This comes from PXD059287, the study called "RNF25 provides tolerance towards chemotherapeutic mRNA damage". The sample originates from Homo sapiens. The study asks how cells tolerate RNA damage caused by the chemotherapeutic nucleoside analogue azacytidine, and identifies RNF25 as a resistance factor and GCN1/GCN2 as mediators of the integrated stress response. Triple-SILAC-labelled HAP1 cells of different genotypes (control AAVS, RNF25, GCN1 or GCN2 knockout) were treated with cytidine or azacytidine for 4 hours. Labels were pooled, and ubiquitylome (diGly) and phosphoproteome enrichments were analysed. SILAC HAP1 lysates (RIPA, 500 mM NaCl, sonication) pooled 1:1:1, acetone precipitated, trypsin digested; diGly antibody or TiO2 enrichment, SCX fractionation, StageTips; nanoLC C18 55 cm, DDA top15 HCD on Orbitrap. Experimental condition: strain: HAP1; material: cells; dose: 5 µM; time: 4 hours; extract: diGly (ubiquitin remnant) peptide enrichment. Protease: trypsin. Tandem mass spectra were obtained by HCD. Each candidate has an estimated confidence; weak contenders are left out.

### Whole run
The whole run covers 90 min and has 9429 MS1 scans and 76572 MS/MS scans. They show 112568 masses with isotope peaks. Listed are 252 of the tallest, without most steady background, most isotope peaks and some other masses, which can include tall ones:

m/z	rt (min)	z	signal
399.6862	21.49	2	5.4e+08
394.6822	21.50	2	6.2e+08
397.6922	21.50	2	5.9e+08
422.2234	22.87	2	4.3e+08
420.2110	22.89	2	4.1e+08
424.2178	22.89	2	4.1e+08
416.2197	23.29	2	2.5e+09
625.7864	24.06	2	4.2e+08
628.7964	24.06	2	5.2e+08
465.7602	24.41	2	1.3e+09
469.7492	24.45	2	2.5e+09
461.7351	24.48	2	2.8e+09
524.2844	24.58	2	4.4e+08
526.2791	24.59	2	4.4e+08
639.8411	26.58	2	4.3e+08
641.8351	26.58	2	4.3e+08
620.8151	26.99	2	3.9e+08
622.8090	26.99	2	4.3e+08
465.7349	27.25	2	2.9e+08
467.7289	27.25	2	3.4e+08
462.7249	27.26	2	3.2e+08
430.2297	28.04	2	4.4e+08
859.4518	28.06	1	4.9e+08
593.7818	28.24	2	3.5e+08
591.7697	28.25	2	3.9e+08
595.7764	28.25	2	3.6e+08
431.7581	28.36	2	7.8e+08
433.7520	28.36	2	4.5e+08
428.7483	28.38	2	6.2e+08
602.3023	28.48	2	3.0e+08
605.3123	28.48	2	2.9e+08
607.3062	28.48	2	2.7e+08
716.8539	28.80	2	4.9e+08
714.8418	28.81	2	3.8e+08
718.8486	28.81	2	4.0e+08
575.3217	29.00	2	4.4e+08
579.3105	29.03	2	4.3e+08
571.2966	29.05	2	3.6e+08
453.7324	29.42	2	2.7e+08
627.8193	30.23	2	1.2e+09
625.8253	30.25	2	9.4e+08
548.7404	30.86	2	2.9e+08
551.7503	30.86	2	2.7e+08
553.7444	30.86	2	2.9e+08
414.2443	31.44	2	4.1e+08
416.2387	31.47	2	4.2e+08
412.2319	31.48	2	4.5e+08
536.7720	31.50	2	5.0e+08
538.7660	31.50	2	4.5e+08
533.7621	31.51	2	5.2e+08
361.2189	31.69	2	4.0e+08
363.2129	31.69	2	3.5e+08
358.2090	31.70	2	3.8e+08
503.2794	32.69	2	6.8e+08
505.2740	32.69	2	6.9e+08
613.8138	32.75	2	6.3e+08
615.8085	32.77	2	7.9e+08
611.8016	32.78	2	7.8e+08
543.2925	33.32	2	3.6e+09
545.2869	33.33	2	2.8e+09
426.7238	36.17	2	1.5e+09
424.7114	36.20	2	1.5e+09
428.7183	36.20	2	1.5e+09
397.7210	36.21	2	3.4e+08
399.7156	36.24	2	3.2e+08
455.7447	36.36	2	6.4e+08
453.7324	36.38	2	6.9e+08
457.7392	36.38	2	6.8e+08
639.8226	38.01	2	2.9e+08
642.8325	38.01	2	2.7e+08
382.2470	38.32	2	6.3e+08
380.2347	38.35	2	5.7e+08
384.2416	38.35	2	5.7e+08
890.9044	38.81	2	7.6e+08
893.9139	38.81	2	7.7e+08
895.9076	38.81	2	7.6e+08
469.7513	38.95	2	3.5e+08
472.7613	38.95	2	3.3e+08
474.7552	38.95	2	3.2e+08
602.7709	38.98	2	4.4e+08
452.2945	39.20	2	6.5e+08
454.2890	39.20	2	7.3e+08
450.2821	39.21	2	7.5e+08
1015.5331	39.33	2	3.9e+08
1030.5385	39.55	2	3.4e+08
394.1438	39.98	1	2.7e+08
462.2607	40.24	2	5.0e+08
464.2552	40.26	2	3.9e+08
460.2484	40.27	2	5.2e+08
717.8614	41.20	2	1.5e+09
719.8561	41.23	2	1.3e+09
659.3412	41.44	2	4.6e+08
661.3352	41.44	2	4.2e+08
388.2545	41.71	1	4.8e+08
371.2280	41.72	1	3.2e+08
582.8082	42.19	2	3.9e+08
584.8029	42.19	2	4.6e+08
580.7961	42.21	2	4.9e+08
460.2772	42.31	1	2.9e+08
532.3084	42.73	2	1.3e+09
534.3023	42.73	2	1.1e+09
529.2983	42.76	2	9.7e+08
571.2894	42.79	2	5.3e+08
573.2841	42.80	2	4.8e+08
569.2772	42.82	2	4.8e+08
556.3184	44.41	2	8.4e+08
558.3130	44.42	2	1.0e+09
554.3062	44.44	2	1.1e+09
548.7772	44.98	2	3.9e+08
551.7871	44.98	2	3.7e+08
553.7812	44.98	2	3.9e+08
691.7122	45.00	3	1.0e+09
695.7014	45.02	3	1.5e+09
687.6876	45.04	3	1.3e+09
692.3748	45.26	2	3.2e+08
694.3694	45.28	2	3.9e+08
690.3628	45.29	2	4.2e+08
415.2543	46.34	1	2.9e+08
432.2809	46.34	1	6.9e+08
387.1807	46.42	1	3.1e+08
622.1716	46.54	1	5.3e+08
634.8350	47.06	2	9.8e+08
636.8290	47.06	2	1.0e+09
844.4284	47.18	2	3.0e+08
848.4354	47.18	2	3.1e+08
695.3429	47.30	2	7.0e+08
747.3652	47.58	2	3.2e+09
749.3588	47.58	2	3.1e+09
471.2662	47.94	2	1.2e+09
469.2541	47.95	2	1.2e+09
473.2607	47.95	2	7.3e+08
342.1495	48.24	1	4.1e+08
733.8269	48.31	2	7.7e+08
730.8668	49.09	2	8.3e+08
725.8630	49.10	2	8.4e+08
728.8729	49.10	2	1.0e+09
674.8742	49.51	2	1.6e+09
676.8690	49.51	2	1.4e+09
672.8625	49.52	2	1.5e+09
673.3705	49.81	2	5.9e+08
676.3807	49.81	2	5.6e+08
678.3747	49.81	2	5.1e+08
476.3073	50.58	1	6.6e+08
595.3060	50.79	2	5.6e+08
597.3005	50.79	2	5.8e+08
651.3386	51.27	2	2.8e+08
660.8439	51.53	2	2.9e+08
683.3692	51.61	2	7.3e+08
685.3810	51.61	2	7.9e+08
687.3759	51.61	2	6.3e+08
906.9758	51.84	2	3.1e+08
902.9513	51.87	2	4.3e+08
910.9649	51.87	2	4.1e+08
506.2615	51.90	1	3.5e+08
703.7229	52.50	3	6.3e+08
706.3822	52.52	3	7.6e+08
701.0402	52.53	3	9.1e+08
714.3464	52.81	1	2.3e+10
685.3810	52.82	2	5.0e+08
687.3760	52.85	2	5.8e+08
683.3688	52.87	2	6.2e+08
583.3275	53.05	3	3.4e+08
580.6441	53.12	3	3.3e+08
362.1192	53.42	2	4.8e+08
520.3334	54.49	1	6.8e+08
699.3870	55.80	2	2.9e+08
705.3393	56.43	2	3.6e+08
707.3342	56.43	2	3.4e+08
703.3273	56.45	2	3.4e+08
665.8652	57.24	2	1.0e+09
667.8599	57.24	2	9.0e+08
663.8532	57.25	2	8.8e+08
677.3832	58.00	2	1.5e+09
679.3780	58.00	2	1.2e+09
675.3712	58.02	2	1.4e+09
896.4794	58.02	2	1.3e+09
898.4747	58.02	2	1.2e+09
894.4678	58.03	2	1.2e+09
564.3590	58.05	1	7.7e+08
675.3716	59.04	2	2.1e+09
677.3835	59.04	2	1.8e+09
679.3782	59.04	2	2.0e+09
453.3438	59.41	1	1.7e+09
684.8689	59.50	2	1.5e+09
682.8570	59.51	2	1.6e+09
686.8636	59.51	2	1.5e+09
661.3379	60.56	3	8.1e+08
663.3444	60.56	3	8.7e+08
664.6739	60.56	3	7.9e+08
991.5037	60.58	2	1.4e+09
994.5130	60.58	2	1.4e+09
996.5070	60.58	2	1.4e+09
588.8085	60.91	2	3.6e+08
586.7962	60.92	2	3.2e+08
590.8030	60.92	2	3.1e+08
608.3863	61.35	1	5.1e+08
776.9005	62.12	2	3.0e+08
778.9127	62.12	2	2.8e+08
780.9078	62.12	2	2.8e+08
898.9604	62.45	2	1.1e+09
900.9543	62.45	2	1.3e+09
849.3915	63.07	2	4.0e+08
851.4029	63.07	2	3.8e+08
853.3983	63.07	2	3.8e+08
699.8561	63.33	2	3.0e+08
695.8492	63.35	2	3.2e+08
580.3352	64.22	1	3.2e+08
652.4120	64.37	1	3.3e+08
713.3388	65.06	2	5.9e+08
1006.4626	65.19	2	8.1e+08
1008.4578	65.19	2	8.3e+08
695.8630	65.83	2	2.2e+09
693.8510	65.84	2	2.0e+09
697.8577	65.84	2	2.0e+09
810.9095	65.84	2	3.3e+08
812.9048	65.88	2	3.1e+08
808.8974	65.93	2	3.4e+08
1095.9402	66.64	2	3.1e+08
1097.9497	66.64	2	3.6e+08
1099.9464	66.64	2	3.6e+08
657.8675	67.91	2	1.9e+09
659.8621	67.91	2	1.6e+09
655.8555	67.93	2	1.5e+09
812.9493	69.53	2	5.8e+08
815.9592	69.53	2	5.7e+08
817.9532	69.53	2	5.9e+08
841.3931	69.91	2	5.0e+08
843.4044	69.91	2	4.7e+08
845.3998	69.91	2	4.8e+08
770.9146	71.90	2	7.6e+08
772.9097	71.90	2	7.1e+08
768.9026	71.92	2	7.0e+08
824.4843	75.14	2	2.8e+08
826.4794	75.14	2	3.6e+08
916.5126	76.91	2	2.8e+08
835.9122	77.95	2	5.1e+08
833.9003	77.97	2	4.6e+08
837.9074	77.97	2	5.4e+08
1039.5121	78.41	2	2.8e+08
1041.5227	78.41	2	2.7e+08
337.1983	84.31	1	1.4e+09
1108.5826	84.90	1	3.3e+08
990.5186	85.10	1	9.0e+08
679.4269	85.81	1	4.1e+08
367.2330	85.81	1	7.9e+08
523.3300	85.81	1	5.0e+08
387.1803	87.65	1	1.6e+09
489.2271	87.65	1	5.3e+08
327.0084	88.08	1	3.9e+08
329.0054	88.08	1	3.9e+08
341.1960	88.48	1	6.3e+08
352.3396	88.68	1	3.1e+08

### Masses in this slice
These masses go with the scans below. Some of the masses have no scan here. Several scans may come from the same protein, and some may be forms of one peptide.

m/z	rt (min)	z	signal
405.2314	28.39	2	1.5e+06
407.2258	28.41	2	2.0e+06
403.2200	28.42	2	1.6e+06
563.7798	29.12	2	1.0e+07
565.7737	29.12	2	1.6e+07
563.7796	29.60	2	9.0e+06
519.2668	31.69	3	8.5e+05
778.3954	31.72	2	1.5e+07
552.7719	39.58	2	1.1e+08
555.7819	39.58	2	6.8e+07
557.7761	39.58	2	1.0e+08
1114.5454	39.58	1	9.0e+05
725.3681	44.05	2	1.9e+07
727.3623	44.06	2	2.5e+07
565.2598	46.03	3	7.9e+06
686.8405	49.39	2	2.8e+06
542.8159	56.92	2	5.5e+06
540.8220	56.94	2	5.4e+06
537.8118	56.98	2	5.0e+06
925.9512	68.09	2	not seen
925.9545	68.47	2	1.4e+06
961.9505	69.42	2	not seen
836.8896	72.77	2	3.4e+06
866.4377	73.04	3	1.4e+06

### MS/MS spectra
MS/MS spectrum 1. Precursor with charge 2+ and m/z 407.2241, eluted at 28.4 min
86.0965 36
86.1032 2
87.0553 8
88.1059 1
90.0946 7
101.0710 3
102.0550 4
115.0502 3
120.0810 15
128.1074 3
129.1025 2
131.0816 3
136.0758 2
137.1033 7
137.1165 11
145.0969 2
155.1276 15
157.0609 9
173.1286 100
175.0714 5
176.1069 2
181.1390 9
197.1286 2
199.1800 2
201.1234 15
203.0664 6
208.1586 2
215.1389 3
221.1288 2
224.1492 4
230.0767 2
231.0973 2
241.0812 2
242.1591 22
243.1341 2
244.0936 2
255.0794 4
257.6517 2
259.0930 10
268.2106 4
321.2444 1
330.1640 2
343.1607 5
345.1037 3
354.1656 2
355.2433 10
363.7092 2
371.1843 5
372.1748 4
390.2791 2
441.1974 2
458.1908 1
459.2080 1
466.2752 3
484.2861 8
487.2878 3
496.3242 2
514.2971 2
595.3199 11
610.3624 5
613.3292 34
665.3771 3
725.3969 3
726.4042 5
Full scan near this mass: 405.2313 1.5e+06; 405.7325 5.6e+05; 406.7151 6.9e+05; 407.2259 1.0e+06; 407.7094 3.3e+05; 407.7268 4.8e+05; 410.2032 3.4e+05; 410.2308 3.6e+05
Fragment matches:
- 155.1276: y1
- 242.1591: y2
- 355.2433: y3
- 484.2861: y4
- 613.3292: y5
- 363.7092: y6++
- 201.1234: b2
- 330.1640: b3
- 459.2080: b4
- 137.1165: y1-H2O
- 224.1492: y2-H2O
- 466.2752: y4-H2O
- 595.3199: y5-H2O
- 441.1974: b4-H2O
- 173.1286: a2
- 215.1389: internal LE-CO
- 231.0973: internal EE-CO
- 241.0812: internal EE-H2O
- 243.1341: internal LE
- 259.0930: internal EE
- 354.1656: internal LEE-H2O
- 372.1748: internal LEE
- 86.0965: imm. L/I
- 102.0550: imm. E
Call: SLEELSK[Label:13C(6)15N(2)]
Confidence in the match: 0.99
Other possibilities: n/a
Source protein: Calcium-transporting ATPase type 2C member 1 (ATP2C1, P98194)

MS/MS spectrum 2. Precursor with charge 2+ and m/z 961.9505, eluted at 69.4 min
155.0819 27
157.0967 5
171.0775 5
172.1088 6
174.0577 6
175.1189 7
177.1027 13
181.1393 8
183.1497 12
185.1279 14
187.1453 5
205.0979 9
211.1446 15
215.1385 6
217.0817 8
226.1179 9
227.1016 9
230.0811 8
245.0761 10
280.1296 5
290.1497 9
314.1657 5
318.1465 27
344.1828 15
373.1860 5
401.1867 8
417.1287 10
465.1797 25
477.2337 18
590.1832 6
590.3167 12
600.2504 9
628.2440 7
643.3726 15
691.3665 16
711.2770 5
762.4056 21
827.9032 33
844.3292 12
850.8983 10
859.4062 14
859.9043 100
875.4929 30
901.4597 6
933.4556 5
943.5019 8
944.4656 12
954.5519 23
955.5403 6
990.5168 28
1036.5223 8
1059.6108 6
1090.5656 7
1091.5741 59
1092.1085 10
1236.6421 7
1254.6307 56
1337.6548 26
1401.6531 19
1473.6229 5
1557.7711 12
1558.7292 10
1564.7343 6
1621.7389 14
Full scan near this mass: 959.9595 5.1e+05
Fragment matches:
- 185.1279: y1
- 314.1657: y2
- 477.2337: y3
- 590.3167: y4
- 691.3665: y5
- 762.4056: y6
- 875.4929: y7
- 990.5168: y8
- 1091.5741: y9
- 1254.6307: y10
- 1401.6531: y11
- 1564.7343: y12
- 1621.7389: y13
- 859.9043: y14++
- 205.0979: b2
- 827.9032: y14-CH4SO++
- 850.8983: y14-H2O++
- 177.1027: a2
- 155.0819: internal PG
- 187.1453: internal TI-CO
- 215.1385: internal TI
- 217.0817: internal TD
- 318.1465: internal PGY
- 465.1797: internal PGYM[Oxidation]
- 628.2440: internal PGYM[Oxidation]Y
Call: GFPGYM[Oxidation]YTDLATIYER[Label:13C(6)15N(4)]
Confidence in the match: 0.99
Other possibilities: n/a
Source protein: V-type proton ATPase subunit B, brain isoform (ATP6V1B2, P21281) (or a close relative)

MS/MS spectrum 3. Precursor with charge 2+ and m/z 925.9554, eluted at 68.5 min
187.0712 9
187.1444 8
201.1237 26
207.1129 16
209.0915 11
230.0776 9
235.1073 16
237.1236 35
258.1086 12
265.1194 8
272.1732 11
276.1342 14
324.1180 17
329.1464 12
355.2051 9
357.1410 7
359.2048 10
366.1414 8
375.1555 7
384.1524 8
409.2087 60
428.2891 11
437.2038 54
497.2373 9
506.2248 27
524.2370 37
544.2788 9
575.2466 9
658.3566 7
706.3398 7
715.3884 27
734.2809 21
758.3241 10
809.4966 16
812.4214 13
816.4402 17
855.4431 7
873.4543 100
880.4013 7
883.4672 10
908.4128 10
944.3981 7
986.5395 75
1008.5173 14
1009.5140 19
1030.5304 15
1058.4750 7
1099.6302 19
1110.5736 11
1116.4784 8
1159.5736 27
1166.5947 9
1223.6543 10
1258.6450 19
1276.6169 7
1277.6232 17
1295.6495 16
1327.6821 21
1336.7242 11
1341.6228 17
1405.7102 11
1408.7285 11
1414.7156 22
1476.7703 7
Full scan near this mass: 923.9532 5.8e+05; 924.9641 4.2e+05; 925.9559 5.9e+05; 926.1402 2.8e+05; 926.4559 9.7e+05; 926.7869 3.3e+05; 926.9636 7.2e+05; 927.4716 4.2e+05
Fragment matches:
- 272.1732: y2
- 359.2048: y3
- 658.3566: y5
- 715.3884: y6
- 816.4402: y7
- 873.4543: y8
- 986.5395: y9
- 1099.6302: y10
- 1327.6821: y11
- 1414.7156: y12
- 209.0915: b2
- 324.1180: b3
- 437.2038: b4
- 524.2370: b5
- 855.4431: y8-H2O
- 506.2248: b5-H2O
- 734.2809: b6-H2O
- 409.2087: a4
- 201.1237: internal IS
Call: [-17.0265]-QPDISC[+125.0477]ILGTGGK[+114.0429]SPR
Confidence in the match: 0.90
Other possibilities: n/a
Source protein: Nuclear pore complex protein Nup107 (NUP107, P57740)

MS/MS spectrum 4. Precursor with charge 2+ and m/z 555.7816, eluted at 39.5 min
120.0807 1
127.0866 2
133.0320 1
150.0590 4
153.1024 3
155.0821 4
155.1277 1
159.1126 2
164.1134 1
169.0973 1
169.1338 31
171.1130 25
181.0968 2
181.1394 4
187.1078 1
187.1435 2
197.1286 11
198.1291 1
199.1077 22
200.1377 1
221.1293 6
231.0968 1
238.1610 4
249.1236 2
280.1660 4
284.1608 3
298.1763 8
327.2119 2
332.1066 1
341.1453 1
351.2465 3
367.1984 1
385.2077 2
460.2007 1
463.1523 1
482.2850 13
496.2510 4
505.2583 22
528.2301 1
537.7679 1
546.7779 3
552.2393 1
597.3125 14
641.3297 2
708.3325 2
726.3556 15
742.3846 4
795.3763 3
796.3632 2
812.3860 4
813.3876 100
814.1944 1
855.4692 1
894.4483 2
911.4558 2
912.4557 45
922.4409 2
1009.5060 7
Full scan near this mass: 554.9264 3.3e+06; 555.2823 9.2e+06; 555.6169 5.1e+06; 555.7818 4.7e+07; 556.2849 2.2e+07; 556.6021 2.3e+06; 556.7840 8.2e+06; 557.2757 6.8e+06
Fragment matches:
- 181.1394: y1
- 238.1610: y2
- 351.2465: y3
- 482.2850: y4
- 597.3125: y5
- 726.3556: y6
- 813.3876: y7
- 912.4557: y8
- 1009.5060: y9
- 505.2583: y9++
- 199.1077: b2
- 298.1763: b3
- 385.2077: b4
- 164.1134: y1-NH3
- 795.3763: y7-H2O
- 796.3632: y7-NH3
- 894.4483: y8-H2O
- 496.2510: y9-H2O++
- 181.0968: b2-H2O
- 280.1660: b3-H2O
- 367.1984: b4-H2O
- 171.1130: a2
- 546.7779: parent-H2O++
- 159.1126: internal VS-CO
- 169.0973: internal VS-H2O
- 169.1338: internal PV-CO
- 187.1078: internal VS
- 197.1286: internal PV
- 284.1608: internal PVS
- 332.1066: internal SED
- 463.1523: internal SEDM
- 528.2301: internal PVSED
Call: TPVSEDMLGR[Label:13C(6)]
Confidence in the match: 0.99
Other possibilities: n/a
Source protein: V-type proton ATPase subunit B, brain isoform (ATP6V1B2, P21281) (or a close relative)

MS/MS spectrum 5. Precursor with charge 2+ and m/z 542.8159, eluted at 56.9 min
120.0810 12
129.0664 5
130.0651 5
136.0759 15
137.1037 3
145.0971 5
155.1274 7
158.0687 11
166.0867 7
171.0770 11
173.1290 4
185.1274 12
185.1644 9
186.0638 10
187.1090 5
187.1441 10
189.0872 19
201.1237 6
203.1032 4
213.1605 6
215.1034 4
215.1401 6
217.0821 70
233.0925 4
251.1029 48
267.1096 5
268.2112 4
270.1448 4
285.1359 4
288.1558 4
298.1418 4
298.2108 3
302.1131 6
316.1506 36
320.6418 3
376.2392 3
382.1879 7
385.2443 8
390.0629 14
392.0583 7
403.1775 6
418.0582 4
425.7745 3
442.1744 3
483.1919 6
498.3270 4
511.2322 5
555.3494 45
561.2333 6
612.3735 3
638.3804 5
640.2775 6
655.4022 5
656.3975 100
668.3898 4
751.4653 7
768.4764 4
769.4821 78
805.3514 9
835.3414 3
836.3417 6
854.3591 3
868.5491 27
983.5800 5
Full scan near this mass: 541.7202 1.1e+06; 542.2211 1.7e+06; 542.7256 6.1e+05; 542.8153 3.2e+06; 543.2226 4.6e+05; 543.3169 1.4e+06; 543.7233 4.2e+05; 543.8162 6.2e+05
Fragment matches:
- 185.1274: y1
- 298.2108: y2
- 385.2443: y3
- 498.3270: y4
- 555.3494: y5
- 656.3975: y6
- 769.4821: y7
- 868.5491: y8
- 983.5800: y9
- 217.0821: b2
- 316.1506: b3
- 638.3804: y6-H2O
- 751.4653: y7-H2O
- 376.2392: y7-H2O++
- 425.7745: y8-H2O++
- 298.1418: b3-H2O
- 189.0872: a2
- 288.1558: a3
- 173.1290: internal LS-CO
- 185.1644: internal VL-CO
- 187.1090: internal DV-CO
- 187.1441: internal LT-CO
- 201.1237: internal LS
- 213.1605: internal VL
- 215.1034: internal DV
- 215.1401: internal LT
Call: TDVLTGLSIR[Label:13C(6)15N(4)]
Confidence in the match: 0.99
Other possibilities: n/a
Source protein: Sterile alpha motif domain-containing protein 1 (SAMD1, Q6SPF0)

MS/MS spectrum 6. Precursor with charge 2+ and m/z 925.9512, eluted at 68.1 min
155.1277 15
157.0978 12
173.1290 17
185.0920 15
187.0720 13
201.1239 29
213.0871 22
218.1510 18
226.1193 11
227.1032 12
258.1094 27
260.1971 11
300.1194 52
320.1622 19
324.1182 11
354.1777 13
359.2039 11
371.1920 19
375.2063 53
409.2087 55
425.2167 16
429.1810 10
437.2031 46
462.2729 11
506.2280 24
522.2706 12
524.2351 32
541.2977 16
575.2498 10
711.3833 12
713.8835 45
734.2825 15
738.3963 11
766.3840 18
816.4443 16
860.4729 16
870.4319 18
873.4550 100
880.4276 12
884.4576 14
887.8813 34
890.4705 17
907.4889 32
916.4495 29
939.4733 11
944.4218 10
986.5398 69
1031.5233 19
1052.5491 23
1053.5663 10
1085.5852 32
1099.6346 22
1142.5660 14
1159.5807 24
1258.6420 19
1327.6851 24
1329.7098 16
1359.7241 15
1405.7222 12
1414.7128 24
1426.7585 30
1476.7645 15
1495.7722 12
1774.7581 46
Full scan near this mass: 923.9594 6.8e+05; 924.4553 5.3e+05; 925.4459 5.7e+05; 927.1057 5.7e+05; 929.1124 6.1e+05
The same precursor as scan 3 and at about the same time. Recurring here: that scan's b3, b4, b5, y3, y8, y9, y11 and y12.
Fragment matches:
- 359.2039: y3
- 873.4550: y8
- 986.5398: y9
- 1327.6851: y11
- 1414.7128: y12
- 324.1182: b3
- 437.2031: b4
- 524.2351: b5
- 506.2280: b5-H2O
- 734.2825: b6-H2O
- 409.2087: a4
- 429.1810: internal ISC[+125.0477]
Call: [-17.0265]-QPDISC[+125.0477]ILGTGGK[+114.0429]SPR
Confidence in the match: 0.90
Other possibilities: n/a
Source protein: Nuclear pore complex protein Nup107 (NUP107, P57740)

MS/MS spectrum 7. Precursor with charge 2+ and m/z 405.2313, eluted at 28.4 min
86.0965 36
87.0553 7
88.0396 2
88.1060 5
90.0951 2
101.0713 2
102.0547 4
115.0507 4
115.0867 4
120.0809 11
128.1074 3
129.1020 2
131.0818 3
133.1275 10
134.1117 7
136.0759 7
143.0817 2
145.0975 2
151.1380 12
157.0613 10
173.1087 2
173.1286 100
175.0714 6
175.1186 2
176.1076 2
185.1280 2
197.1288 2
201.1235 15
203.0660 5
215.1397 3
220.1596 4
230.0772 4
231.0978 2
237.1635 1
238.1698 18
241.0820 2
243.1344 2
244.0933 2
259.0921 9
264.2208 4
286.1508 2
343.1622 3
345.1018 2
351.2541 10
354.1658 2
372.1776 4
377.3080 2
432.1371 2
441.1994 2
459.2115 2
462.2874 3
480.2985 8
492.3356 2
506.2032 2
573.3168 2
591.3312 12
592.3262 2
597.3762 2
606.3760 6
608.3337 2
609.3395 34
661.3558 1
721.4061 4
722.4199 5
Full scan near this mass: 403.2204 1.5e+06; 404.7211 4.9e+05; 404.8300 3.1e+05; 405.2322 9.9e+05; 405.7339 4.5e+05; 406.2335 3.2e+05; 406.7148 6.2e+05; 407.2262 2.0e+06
Against scan 1, the neutral mass is about 3.99 Da lighter. The peaks in common include that scan's b2 and b4. Shifted by that mass: scan 1's y1 to 151.1380, y2 to 238.1698, y3 to 351.2541, y4 to 480.2985, y5 to 609.3395.
Fragment matches:
- 151.1380: y1
- 238.1698: y2
- 351.2541: y3
- 480.2985: y4
- 609.3395: y5
- 722.4199: y6
- 201.1235: b2
- 459.2115: b4
- 133.1275: y1-H2O
- 134.1117: y1-NH3
- 220.1596: y2-H2O
- 462.2874: y4-H2O
- 591.3312: y5-H2O
- 441.1994: b4-H2O
- 173.1286: a2
- 215.1397: internal LE-CO
- 231.0978: internal EE-CO
- 241.0820: internal EE-H2O
- 243.1344: internal LE
- 259.0921: internal EE
- 354.1658: internal LEE-H2O
- 372.1776: internal LEE
- 86.0965: imm. L/I
- 102.0547: imm. E
Call: SLEELSK[Label:2H(4)]
Confidence in the match: 0.99
Other possibilities: n/a
Source protein: Calcium-transporting ATPase type 2C member 1 (ATP2C1, P98194)

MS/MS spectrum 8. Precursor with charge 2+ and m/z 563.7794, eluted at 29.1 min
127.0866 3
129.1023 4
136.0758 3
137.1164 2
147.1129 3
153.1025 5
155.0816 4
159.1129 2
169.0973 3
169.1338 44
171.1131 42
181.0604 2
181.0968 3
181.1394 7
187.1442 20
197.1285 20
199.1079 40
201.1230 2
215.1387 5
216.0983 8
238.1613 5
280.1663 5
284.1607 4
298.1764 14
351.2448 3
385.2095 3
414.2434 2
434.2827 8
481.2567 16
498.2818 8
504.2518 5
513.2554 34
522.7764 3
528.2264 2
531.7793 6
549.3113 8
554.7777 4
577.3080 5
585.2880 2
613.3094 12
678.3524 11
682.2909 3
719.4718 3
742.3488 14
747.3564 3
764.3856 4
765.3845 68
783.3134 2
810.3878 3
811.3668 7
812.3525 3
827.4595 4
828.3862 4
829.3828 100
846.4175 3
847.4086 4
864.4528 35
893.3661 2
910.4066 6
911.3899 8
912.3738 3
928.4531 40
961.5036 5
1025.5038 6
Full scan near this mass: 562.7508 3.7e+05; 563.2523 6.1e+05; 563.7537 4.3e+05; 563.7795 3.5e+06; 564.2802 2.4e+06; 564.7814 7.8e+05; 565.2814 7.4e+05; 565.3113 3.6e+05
Relative to scan 4, the neutral mass is about 16.00 Da heavier. Shared peaks include that scan's b2, b3, b4, y1, y2 and y3. Moved by the same mass: that scan's y4 to 498.2818, y5 to 613.3094, y6 to 742.3488, y7 to 829.3828, y8 to 928.4531.
Fragment matches:
- 181.1394: y1
- 238.1613: y2
- 351.2448: y3
- 498.2818: y4
- 613.3094: y5
- 742.3488: y6
- 829.3828: y7
- 928.4531: y8
- 1025.5038: y9
- 513.2554: y9++
- 199.1079: b2
- 298.1764: b3
- 385.2095: b4
- 434.2827: y4-CH4SO
- 481.2567: y4-NH3
- 549.3113: y5-CH4SO
- 678.3524: y6-CH4SO
- 765.3845: y7-CH4SO
- 811.3668: y7-H2O
- 812.3525: y7-NH3
- 864.4528: y8-CH4SO
- 961.5036: y9-CH4SO
- 504.2518: y9-H2O++
- 181.0968: b2-H2O
- 280.1663: b3-H2O
- 171.1131: a2
- 531.7793: parent-CH4SO++
- 554.7777: parent-H2O++
- 169.1338: internal PV-CO
- 197.1285: internal PV
- 284.1607: internal PVS
Call: TPVSEDM[Oxidation]LGR[Label:13C(6)]
Confidence in the match: 0.99
Other possibilities: n/a
Source protein: V-type proton ATPase subunit B, brain isoform (ATP6V1B2, P21281) (or a close relative)

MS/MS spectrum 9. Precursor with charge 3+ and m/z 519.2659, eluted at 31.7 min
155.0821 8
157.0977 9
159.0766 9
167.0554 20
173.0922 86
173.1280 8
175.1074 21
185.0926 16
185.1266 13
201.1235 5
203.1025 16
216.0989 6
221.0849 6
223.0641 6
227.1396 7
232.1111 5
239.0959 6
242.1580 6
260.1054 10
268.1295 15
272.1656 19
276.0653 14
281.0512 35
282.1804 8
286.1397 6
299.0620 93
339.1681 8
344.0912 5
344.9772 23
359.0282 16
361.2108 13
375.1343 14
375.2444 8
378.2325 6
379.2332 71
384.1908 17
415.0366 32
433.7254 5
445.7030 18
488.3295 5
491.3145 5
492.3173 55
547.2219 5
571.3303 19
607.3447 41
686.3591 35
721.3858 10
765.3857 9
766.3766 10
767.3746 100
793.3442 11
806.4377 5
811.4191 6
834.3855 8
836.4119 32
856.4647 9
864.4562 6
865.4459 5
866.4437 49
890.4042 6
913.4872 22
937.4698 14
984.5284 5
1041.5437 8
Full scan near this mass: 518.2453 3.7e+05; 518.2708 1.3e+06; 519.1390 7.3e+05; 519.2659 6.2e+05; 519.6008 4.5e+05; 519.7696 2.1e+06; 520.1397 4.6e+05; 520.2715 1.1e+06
Fragment matches:
- 571.3303: y4
- 686.3591: y5
- 856.4647: y7
- 913.4872: y8
- 984.5284: y9
- 1041.5437: y10
- 185.0926: b2
- 286.1397: b3
- 268.1295: b3-H2O
- 339.1681: b4-H2O
- 157.0977: a2
Call: [Acetyl]-AATASAGAGGIDGK[GG]PR
Confidence in the match: 0.90
Other possibilities: n/a
Source protein: Mitochondrial 2-oxoglutarate/malate carrier protein (SLC25A11, Q02978)

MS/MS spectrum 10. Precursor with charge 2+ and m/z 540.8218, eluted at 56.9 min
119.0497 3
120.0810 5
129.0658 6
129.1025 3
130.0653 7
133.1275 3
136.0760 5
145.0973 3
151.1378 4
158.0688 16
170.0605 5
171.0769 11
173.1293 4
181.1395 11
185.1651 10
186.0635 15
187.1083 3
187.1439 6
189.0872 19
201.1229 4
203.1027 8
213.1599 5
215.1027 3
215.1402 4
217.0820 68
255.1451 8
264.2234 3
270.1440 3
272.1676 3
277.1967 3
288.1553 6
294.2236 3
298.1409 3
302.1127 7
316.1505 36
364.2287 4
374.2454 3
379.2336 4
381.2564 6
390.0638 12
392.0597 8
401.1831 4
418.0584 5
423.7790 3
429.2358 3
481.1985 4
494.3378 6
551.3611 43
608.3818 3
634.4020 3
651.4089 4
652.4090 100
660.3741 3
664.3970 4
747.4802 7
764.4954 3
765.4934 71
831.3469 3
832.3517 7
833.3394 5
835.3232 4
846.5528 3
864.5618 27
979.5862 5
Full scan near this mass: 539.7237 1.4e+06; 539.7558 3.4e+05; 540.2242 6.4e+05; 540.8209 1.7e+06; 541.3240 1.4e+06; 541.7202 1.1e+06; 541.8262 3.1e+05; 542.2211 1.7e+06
Relative to scan 5, this peptide measures about 3.99 Da lighter. Shared peaks include scan 5's b2 and b3. Shifted by that mass: that scan's y1 to 181.1395, y2 to 294.2236, y3 to 381.2564, y4 to 494.3378, y5 to 551.3611.
Fragment matches:
- 181.1395: y1
- 294.2236: y2
- 381.2564: y3
- 494.3378: y4
- 551.3611: y5
- 652.4090: y6
- 765.4934: y7
- 864.5618: y8
- 979.5862: y9
- 217.0820: b2
- 316.1505: b3
- 429.2358: b4
- 277.1967: y2-NH3
- 364.2287: y3-NH3
- 634.4020: y6-H2O
- 747.4802: y7-H2O
- 374.2454: y7-H2O++
- 846.5528: y8-H2O
- 423.7790: y8-H2O++
- 298.1409: b3-H2O
- 189.0872: a2
- 288.1553: a3
- 173.1293: internal LS-CO
- 185.1651: internal VL-CO
- 187.1083: internal DV-CO
- 187.1439: internal LT-CO
- 201.1229: internal LS
- 213.1599: internal VL
- 215.1027: internal DV
- 215.1402: internal LT
Call: TDVLTGLSIR[Label:13C(6)]
Confidence in the match: 0.99
Other possibilities: n/a
Source protein: Sterile alpha motif domain-containing protein 1 (SAMD1, Q6SPF0)

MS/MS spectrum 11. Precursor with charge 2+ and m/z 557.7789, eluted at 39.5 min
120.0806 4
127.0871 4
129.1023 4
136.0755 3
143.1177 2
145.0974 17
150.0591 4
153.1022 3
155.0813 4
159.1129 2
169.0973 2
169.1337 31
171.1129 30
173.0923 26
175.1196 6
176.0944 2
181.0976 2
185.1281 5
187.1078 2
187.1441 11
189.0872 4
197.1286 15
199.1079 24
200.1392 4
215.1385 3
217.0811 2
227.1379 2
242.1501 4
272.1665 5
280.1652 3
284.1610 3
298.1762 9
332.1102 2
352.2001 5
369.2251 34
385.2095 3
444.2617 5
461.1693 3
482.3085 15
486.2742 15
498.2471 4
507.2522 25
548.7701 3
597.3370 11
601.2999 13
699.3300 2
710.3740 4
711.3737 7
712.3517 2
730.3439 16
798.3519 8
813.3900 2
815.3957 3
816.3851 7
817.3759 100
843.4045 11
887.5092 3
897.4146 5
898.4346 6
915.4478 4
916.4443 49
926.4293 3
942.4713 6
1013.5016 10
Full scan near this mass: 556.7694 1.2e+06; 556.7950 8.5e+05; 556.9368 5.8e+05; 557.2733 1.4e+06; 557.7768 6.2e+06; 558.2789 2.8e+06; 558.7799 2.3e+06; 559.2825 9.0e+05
Relative to scan 4, this peptide measures about 3.99 Da heavier. Recurring here: that scan's b2, b3 and b4. Shifted by that mass: scan 4's y1 to 185.1281, y2 to 242.1501, y4 to 486.2742, y5 to 601.2999, y6 to 730.3439.
Fragment matches:
- 185.1281: y1
- 242.1501: y2
- 486.2742: y4
- 601.2999: y5
- 730.3439: y6
- 817.3759: y7
- 916.4443: y8
- 1013.5016: y9
- 507.2522: y9++
- 199.1079: b2
- 298.1762: b3
- 385.2095: b4
- 898.4346: y8-H2O
- 498.2471: y9-H2O++
- 181.0976: b2-H2O
- 280.1652: b3-H2O
- 171.1129: a2
- 548.7701: parent-H2O++
- 159.1129: internal VS-CO
- 169.0973: internal VS-H2O
- 169.1337: internal PV-CO
- 187.1078: internal VS
- 189.0872: internal SE-CO
- 197.1286: internal PV
- 217.0811: internal SE
- 284.1610: internal PVS
- 332.1102: internal SED
Call: TPVSEDMLGR[Label:13C(6)15N(4)]
Confidence in the match: 0.99
Other possibilities: n/a
Source protein: V-type proton ATPase subunit B, brain isoform (ATP6V1B2, P21281) (or a close relative)

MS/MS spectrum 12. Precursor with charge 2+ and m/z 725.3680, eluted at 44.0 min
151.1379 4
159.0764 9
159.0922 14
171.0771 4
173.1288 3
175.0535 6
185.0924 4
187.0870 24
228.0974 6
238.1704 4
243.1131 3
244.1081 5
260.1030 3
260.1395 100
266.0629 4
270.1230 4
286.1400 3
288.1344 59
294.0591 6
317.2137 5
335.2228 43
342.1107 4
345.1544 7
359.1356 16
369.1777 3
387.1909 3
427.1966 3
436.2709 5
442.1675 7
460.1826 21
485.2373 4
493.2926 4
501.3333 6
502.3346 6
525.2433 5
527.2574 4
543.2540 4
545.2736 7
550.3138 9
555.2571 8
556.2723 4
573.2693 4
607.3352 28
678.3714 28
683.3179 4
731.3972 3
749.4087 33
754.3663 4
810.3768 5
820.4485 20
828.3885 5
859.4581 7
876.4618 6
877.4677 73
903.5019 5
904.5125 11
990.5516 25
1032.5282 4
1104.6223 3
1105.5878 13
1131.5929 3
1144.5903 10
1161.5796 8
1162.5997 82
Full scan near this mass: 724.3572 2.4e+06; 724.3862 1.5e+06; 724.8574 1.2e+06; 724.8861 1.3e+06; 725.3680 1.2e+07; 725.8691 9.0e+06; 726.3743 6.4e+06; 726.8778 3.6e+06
Fragment matches:
- 151.1379: y1
- 238.1704: y2
- 335.2228: y3
- 436.2709: y4
- 493.2926: y5
- 550.3138: y6
- 607.3352: y7
- 678.3714: y8
- 749.4087: y9
- 820.4485: y10
- 877.4677: y11
- 990.5516: y12
- 1105.5878: y13
- 1162.5997: y14
- 288.1344: b2
- 345.1544: b3
- 460.1826: b4
- 573.2693: b5
- 317.2137: y3-H2O
- 731.3972: y9-H2O
- 859.4581: y11-H2O
- 1144.5903: y14-H2O
- 270.1230: b2-H2O
- 442.1675: b4-H2O
- 555.2571: b5-H2O
- 683.3179: b7-H2O
- 260.1395: a2
- 545.2736: a5
- 159.0764: internal GT
- 185.0924: internal PS
- 244.1081: internal WG
- 286.1400: internal GDL
- 359.1356: internal WGD
- 159.0922: imm. W
Call: TWGDLGAAAGGGTPSK[Label:2H(4)]
Confidence in the match: 0.99
Other possibilities: n/a
Source protein: cAMP-dependent protein kinase type II-beta regulatory subunit (PRKAR2B, P31323)

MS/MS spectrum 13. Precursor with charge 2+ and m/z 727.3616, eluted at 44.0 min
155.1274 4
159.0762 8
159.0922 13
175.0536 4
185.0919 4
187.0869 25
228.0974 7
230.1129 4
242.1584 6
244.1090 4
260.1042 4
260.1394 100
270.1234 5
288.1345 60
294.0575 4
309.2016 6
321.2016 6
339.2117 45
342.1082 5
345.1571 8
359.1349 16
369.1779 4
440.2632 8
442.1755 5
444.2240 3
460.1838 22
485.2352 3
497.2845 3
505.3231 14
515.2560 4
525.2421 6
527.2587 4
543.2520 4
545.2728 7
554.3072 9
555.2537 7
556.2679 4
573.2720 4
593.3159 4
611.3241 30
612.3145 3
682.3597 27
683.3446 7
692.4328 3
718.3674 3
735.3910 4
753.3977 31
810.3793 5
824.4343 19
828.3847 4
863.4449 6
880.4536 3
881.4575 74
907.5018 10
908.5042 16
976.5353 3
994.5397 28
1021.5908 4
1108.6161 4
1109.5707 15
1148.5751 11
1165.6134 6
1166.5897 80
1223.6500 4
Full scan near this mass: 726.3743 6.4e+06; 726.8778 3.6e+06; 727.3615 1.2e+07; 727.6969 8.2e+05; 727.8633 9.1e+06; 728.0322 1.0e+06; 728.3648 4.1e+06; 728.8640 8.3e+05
Compared with scan 12, this peptide measures about 3.99 Da heavier. Recurring here: scan 12's b2, b3, b4 and b5. Shifted by that mass: that scan's y1 to 155.1274, y2 to 242.1584, y3 to 339.2117, y4 to 440.2632, y5 to 497.2845.
Fragment matches:
- 155.1274: y1
- 242.1584: y2
- 339.2117: y3
- 440.2632: y4
- 497.2845: y5
- 554.3072: y6
- 611.3241: y7
- 682.3597: y8
- 753.3977: y9
- 824.4343: y10
- 881.4575: y11
- 994.5397: y12
- 1109.5707: y13
- 1166.5897: y14
- 288.1345: b2
- 345.1571: b3
- 460.1838: b4
- 573.2720: b5
- 321.2016: y3-H2O
- 593.3159: y7-H2O
- 735.3910: y9-H2O
- 863.4449: y11-H2O
- 976.5353: y12-H2O
- 1148.5751: y14-H2O
- 270.1234: b2-H2O
- 442.1755: b4-H2O
- 555.2537: b5-H2O
- 260.1394: a2
- 545.2728: a5
- 159.0762: internal GT
- 185.0919: internal PS
- 244.1090: internal WG
- 359.1349: internal WGD
- 159.0922: imm. W
Call: TWGDLGAAAGGGTPSK[Label:13C(6)15N(2)]
Confidence in the match: 0.99
Other possibilities: n/a
Source protein: cAMP-dependent protein kinase type II-beta regulatory subunit (PRKAR2B, P31323)

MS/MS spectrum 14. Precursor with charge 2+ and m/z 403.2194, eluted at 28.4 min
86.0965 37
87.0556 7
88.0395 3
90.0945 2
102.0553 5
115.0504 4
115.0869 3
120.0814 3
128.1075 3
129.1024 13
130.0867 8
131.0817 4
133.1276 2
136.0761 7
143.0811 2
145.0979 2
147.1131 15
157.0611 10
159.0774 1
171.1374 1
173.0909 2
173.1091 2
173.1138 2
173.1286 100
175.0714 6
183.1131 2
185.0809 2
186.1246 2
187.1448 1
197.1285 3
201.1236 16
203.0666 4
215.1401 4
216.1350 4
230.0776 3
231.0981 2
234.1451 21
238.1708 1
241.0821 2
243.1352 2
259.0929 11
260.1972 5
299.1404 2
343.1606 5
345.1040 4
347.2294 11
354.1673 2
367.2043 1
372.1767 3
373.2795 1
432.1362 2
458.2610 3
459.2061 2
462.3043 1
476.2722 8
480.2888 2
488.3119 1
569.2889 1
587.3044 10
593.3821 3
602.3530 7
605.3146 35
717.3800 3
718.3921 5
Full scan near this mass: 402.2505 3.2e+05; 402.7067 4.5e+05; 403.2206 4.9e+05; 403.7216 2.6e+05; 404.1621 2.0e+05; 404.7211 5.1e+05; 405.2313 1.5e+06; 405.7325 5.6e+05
Relative to scan 7, this peptide measures about 4.02 Da lighter. The peaks in common include that scan's b2 and b4. Moved by the same mass: scan 7's y1 to 147.1131, y2 to 234.1451, y3 to 347.2294, y4 to 476.2722, y5 to 605.3146.
Fragment matches:
- 147.1131: y1
- 234.1451: y2
- 347.2294: y3
- 476.2722: y4
- 605.3146: y5
- 718.3921: y6
- 201.1236: b2
- 459.2061: b4
- 129.1024: y1-H2O
- 130.0867: y1-NH3
- 216.1350: y2-H2O
- 458.2610: y4-H2O
- 587.3044: y5-H2O
- 183.1131: b2-H2O
- 173.1286: a2
- 215.1401: internal LE-CO
- 231.0981: internal EE-CO
- 241.0821: internal EE-H2O
- 243.1352: internal LE
- 259.0929: internal EE
- 354.1673: internal LEE-H2O
- 372.1767: internal LEE
- 86.0965: imm. L/I
- 102.0553: imm. E
Call: SLEELSK
Confidence in the match: 0.99
Other possibilities: n/a
Source protein: Calcium-transporting ATPase type 2C member 1 (ATP2C1, P98194)

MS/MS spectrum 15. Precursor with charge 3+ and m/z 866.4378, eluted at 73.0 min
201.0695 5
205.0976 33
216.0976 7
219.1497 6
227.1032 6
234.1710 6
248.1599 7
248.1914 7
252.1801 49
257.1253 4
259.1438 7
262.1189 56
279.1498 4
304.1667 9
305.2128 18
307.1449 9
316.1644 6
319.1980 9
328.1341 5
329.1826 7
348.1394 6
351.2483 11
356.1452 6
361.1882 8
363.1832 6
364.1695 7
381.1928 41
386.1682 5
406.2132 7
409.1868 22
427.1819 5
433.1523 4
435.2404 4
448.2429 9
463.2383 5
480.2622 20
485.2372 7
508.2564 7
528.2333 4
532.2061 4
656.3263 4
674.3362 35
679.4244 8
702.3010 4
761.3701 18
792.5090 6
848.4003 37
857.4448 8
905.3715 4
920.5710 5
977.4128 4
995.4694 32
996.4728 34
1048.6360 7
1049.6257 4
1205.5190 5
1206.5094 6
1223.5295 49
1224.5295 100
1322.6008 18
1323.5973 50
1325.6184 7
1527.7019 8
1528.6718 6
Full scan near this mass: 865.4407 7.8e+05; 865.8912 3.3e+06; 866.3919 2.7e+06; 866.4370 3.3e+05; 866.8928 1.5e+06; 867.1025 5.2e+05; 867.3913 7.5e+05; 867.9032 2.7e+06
Fragment matches:
- 252.1801: y2
- 351.2483: y3
- 679.4244: y6
- 792.5090: y7
- 920.5710: y8
- 1048.6360: y9
- 234.1710: y2-H2O
- 386.1682: b4-H2O
- 485.2372: b5-H2O
Call: TSQSVSGEEIDAMDVQQLSQIVPK[Label:13C(6)15N(2)]
Confidence in the match: 0.90
Other possibilities: n/a
Source protein: Calcium-transporting ATPase type 2C member 1 (ATP2C1, P98194)

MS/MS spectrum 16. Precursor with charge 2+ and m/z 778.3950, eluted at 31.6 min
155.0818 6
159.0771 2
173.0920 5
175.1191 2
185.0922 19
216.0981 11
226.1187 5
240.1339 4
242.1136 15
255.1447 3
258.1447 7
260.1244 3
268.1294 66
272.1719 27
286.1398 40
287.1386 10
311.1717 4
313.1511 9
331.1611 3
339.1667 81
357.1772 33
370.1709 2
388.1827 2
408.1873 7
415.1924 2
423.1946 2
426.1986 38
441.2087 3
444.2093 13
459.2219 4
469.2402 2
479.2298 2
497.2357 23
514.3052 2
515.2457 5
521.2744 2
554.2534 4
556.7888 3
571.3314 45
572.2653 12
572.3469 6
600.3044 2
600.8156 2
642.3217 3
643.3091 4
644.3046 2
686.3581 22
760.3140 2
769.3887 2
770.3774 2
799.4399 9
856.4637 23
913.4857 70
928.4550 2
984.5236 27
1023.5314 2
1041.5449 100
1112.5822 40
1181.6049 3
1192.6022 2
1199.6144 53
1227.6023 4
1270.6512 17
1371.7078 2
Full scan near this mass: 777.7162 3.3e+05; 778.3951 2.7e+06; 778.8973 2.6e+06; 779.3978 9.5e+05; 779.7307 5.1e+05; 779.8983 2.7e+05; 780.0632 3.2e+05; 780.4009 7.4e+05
The same neutral mass as scan 9, at another charge and at about the same time. The peaks in common include scan 9's b2, b3, y4, y5, y7, y8, y9 and y10.
Fragment matches:
- 175.1191: y1
- 272.1719: y2
- 514.3052: y3
- 571.3314: y4
- 686.3581: y5
- 799.4399: y6
- 856.4637: y7
- 913.4857: y8
- 984.5236: y9
- 1041.5449: y10
- 521.2744: y10++
- 1112.5822: y11
- 556.7888: y11++
- 1199.6144: y12
- 600.3044: y12++
- 1270.6512: y13
- 1371.7078: y14
- 185.0922: b2
- 286.1398: b3
- 357.1772: b4
- 444.2093: b5
- 515.2457: b6
- 572.2653: b7
- 643.3091: b8
- 255.1447: y2-NH3
- 1023.5314: y10-H2O
- 1181.6049: y12-H2O
- 268.1294: b3-H2O
- 339.1667: b4-H2O
- 426.1986: b5-H2O
- 497.2357: b6-H2O
- 554.2534: b7-H2O
- 258.1447: a3
- 769.3887: parent-H2O++
- 155.0818: internal AT-H2O
- 159.0771: internal AS
- 173.0920: internal AT
- 216.0981: internal SAG
- 242.1136: internal TAS-H2O
- 260.1244: internal TAS
- 331.1611: internal ATAS
- 415.1924: internal DGK[GG]
Call: [Acetyl]-AATASAGAGGIDGK[GG]PR
Confidence in the match: 0.99
Other possibilities: n/a
Source protein: Mitochondrial 2-oxoglutarate/malate carrier protein (SLC25A11, Q02978)

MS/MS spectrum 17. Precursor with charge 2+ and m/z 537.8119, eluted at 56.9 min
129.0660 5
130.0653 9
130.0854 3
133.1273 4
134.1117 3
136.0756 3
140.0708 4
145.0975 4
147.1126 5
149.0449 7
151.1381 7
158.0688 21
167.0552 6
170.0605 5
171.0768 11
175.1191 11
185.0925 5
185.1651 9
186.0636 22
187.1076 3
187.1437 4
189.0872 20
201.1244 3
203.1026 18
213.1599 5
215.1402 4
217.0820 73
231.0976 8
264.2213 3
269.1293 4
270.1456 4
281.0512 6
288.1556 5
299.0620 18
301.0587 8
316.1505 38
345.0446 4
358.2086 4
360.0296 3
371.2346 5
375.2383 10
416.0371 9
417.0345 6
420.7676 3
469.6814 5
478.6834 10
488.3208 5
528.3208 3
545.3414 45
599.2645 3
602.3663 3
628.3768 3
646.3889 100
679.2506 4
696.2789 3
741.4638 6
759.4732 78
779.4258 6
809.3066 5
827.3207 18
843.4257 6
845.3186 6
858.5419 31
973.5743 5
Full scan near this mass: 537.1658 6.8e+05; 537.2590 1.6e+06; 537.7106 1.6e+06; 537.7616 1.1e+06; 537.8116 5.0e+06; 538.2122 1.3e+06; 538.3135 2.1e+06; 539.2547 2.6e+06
Relative to scan 10, this peptide measures about 6.02 Da lighter. Shared peaks include that scan's b2 and b3. Shifted by that mass: scan 10's y1 to 175.1191, y3 to 375.2383, y4 to 488.3208, y5 to 545.3414, y6 to 646.3889.
Fragment matches:
- 175.1191: y1
- 375.2383: y3
- 488.3208: y4
- 545.3414: y5
- 646.3889: y6
- 759.4732: y7
- 858.5419: y8
- 973.5743: y9
- 217.0820: b2
- 316.1505: b3
- 358.2086: y3-NH3
- 628.3768: y6-H2O
- 741.4638: y7-H2O
- 371.2346: y7-H2O++
- 420.7676: y8-H2O++
- 189.0872: a2
- 288.1556: a3
- 185.1651: internal VL-CO
- 187.1437: internal LT-CO
- 201.1244: internal LS
- 213.1599: internal VL
- 215.1402: internal LT
Call: TDVLTGLSIR
Confidence in the match: 0.99
Other possibilities: n/a
Source protein: Sterile alpha motif domain-containing protein 1 (SAMD1, Q6SPF0)

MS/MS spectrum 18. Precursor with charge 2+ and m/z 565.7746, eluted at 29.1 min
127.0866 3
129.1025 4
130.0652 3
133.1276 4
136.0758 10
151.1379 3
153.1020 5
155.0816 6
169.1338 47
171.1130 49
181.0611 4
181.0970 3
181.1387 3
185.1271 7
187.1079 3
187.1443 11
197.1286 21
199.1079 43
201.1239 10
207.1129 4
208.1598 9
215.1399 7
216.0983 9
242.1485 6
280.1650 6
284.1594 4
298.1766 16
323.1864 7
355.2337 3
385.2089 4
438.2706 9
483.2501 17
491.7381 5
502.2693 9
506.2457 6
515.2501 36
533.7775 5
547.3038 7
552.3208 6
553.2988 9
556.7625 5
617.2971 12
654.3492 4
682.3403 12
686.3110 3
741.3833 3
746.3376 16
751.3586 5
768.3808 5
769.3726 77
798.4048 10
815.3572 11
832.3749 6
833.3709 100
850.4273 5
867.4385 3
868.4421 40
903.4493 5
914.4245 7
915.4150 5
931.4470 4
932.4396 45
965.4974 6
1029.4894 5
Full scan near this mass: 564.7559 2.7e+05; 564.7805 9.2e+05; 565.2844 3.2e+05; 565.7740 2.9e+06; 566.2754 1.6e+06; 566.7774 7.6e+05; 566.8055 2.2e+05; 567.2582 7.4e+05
Relative to scan 11, the neutral mass is about 15.99 Da heavier. The peaks in common include that scan's b2, b3, b4, y1 and y2. Shifted by that mass: that scan's y4 to 502.2693, y5 to 617.2971, y6 to 746.3376, y7 to 833.3709, y8 to 932.4396.
Fragment matches:
- 185.1271: y1
- 242.1485: y2
- 355.2337: y3
- 502.2693: y4
- 617.2971: y5
- 746.3376: y6
- 833.3709: y7
- 932.4396: y8
- 1029.4894: y9
- 515.2501: y9++
- 199.1079: b2
- 298.1766: b3
- 385.2089: b4
- 438.2706: y4-CH4SO
- 553.2988: y5-CH4SO
- 682.3403: y6-CH4SO
- 769.3726: y7-CH4SO
- 815.3572: y7-H2O
- 868.4421: y8-CH4SO
- 914.4245: y8-H2O
- 915.4150: y8-NH3
- 965.4974: y9-CH4SO
- 483.2501: y9-CH4SO++
- 506.2457: y9-H2O++
- 181.0970: b2-H2O
- 280.1650: b3-H2O
- 171.1130: a2
- 533.7775: parent-CH4SO++
- 169.1338: internal PV-CO
- 187.1079: internal VS
- 197.1286: internal PV
- 284.1594: internal PVS
Call: TPVSEDM[Oxidation]LGR[Label:13C(6)15N(4)]
Confidence in the match: 0.99
Other possibilities: n/a
Source protein: V-type proton ATPase subunit B, brain isoform (ATP6V1B2, P21281) (or a close relative)

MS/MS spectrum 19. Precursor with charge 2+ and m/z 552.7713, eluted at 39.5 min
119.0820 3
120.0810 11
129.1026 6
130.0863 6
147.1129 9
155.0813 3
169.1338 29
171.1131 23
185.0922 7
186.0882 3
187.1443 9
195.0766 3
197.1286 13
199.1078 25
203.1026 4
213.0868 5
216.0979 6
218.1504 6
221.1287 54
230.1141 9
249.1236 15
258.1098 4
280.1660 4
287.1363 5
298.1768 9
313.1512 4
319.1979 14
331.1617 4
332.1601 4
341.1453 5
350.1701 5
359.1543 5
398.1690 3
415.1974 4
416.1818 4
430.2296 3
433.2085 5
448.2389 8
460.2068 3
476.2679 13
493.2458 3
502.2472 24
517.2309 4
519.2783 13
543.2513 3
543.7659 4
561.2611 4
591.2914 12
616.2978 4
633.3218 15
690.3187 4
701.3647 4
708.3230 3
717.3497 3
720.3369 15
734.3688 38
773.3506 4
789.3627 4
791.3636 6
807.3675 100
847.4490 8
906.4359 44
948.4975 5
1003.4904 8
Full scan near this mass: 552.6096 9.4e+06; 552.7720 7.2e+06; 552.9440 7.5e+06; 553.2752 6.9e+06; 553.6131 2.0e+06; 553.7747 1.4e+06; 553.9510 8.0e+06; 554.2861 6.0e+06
Relative to scan 4, this peptide measures about 6.02 Da lighter. Shared peaks include scan 4's b2 and b3. Shifted by that mass: that scan's y4 to 476.2679, y5 to 591.2914, y6 to 720.3369, y7 to 807.3675, y8 to 906.4359.
Fragment matches:
- 476.2679: y4
- 591.2914: y5
- 720.3369: y6
- 807.3675: y7
- 906.4359: y8
- 1003.4904: y9
- 502.2472: y9++
- 199.1078: b2
- 298.1768: b3
- 789.3627: y7-H2O
- 493.2458: y9-H2O++
- 280.1660: b3-H2O
- 171.1131: a2
- 543.7659: parent-H2O++
- 169.1338: internal PV-CO
- 197.1286: internal PV
Call: TPVSEDMLGR
Confidence in the match: 0.99
Other possibilities: n/a
Source protein: V-type proton ATPase subunit B, brain isoform (ATP6V1B2, P21281) (or a close relative)

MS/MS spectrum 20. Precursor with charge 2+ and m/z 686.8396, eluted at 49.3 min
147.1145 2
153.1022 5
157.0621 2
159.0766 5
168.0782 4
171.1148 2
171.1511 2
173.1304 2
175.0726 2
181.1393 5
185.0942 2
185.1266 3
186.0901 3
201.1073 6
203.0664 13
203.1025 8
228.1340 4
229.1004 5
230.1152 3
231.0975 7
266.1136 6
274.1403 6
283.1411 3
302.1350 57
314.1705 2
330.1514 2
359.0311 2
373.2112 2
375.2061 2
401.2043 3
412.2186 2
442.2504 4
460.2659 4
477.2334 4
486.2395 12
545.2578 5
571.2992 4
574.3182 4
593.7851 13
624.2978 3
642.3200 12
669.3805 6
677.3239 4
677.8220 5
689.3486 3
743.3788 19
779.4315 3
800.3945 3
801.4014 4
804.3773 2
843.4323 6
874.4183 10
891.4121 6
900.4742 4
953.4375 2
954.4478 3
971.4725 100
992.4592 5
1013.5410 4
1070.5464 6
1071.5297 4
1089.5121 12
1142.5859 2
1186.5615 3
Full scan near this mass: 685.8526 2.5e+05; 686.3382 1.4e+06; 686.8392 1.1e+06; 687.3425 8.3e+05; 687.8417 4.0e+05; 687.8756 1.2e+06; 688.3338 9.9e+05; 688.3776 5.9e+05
Fragment matches:
- 412.2186: y4
- 843.4323: y8
- 1013.5410: y10
- 1142.5859: y11
- 231.0975: b2
- 779.4315: y8-CH4SO
- 203.1025: a2
Call: TEEGLGFNIM[Oxidation]GGK[Label:2H(4)]
Confidence in the match: 0.25
Other possibilities: anything else, probability 0.75
Source protein: Protein lin-7 homolog C (LIN7C, Q9NUP9), if the peptide is right

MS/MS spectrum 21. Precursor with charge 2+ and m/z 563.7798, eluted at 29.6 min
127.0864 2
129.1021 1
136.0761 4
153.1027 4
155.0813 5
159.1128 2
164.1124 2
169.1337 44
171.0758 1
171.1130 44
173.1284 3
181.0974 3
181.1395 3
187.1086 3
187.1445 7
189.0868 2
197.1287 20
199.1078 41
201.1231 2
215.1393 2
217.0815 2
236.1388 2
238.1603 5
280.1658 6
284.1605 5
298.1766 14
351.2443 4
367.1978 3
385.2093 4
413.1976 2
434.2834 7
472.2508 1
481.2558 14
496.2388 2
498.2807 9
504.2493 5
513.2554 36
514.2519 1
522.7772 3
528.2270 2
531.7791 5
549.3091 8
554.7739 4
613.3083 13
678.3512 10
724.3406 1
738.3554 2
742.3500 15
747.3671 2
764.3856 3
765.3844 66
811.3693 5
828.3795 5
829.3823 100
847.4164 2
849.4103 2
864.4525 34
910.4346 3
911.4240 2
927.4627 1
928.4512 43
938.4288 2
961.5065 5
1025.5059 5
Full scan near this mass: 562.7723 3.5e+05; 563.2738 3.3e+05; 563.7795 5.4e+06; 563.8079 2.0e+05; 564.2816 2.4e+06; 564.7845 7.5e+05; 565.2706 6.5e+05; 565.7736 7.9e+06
Same precursor as scan 8 and at about the same time. The peaks in common include scan 8's y3, y4, y5, y6, y7, y8, y9 and y9++.
Fragment matches:
- 181.1395: y1
- 238.1603: y2
- 351.2443: y3
- 498.2807: y4
- 613.3083: y5
- 742.3500: y6
- 829.3823: y7
- 928.4512: y8
- 1025.5059: y9
- 513.2554: y9++
- 199.1078: b2
- 298.1766: b3
- 385.2093: b4
- 514.2519: b5
- 164.1124: y1-NH3
- 434.2834: y4-CH4SO
- 481.2558: y4-NH3
- 549.3091: y5-CH4SO
- 678.3512: y6-CH4SO
- 724.3406: y6-H2O
- 765.3844: y7-CH4SO
- 811.3693: y7-H2O
- 864.4525: y8-CH4SO
- 910.4346: y8-H2O
- 911.4240: y8-NH3
- 961.5065: y9-CH4SO
- 504.2493: y9-H2O++
- 181.0974: b2-H2O
- 280.1658: b3-H2O
- 367.1978: b4-H2O
- 496.2388: b5-H2O
- 171.1130: a2
- 531.7791: parent-CH4SO++
- 554.7739: parent-H2O++
- 159.1128: internal VS-CO
- 169.1337: internal PV-CO
- 187.1086: internal VS
- 189.0868: internal SE-CO
- 197.1287: internal PV
- 217.0815: internal SE
- 284.1605: internal PVS
- 528.2270: internal PVSED
Call: TPVSEDM[Oxidation]LGR[Label:13C(6)]
Confidence in the match: 0.99
Other possibilities: n/a
Source protein: V-type proton ATPase subunit B, brain isoform (ATP6V1B2, P21281) (or a close relative)

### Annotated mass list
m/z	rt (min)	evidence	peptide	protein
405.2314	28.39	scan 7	SLEELSK[Label:2H(4)]	ATP2C1
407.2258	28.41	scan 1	SLEELSK[Label:13C(6)15N(2)]	ATP2C1
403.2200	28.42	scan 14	SLEELSK	ATP2C1
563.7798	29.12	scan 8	TPVSEDM[Oxidation]LGR[Label:13C(6)]	ATP6V1B2 (or a close relative)
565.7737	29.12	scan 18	TPVSEDM[Oxidation]LGR[Label:13C(6)15N(4)]	ATP6V1B2 (or a close relative)
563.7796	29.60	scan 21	TPVSEDM[Oxidation]LGR[Label:13C(6)]	ATP6V1B2 (or a close relative)
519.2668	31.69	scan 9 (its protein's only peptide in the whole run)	[Acetyl]-AATASAGAGGIDGK[GG]PR	SLC25A11 (rests on one peptide)
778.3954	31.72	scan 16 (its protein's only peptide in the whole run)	[Acetyl]-AATASAGAGGIDGK[GG]PR	SLC25A11 (rests on one peptide)
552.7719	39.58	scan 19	TPVSEDMLGR	ATP6V1B2 (or a close relative)
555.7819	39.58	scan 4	TPVSEDMLGR[Label:13C(6)]	ATP6V1B2 (or a close relative)
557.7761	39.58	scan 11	TPVSEDMLGR[Label:13C(6)15N(4)]	ATP6V1B2 (or a close relative)
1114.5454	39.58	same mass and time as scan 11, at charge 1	TPVSEDMLGR[Label:13C(6)15N(4)]	ATP6V1B2 (or a close relative)
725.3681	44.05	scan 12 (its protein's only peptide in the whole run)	TWGDLGAAAGGGTPSK[Label:2H(4)]	PRKAR2B (rests on one peptide)
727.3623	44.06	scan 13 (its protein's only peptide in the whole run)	TWGDLGAAAGGGTPSK[Label:13C(6)15N(2)]	PRKAR2B (rests on one peptide)
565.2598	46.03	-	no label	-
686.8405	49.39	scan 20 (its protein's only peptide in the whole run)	TEEGLGFNIM[Oxidation]GGK[Label:2H(4)] (only a guess)	LIN7C, if the peptide is right (rests on one peptide)
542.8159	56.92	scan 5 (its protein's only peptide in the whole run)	TDVLTGLSIR[Label:13C(6)15N(4)]	SAMD1 (rests on one peptide)
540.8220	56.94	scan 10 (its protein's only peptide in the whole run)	TDVLTGLSIR[Label:13C(6)]	SAMD1 (rests on one peptide)
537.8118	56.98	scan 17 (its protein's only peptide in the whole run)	TDVLTGLSIR	SAMD1 (rests on one peptide)
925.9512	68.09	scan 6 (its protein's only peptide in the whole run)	[-17.0265]-QPDISC[+125.0477]ILGTGGK[+114.0429]SPR	NUP107 (rests on one peptide)
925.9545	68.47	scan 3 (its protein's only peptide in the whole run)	[-17.0265]-QPDISC[+125.0477]ILGTGGK[+114.0429]SPR	NUP107 (rests on one peptide)
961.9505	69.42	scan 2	GFPGYM[Oxidation]YTDLATIYER[Label:13C(6)15N(4)]	ATP6V1B2 (or a close relative)
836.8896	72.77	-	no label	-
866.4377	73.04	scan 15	TSQSVSGEEIDAMDVQQLSQIVPK[Label:13C(6)15N(2)]	ATP2C1

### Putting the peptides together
- Scans 1, 7, 14 and 15: 2 peptides of Calcium-transporting ATPase type 2C member 1 (ATP2C1, P98194). These scans cover residues 127-133 and 590-613 of its 919 residues.
- Scans 2, 4, 8, 11, 18, 19 and 21: 2 peptides of V-type proton ATPase subunit B, brain isoform (ATP6V1B2, P21281). These scans cover residues 121-130 and 322-337 of its 511 residues. Each could also come from a close relative.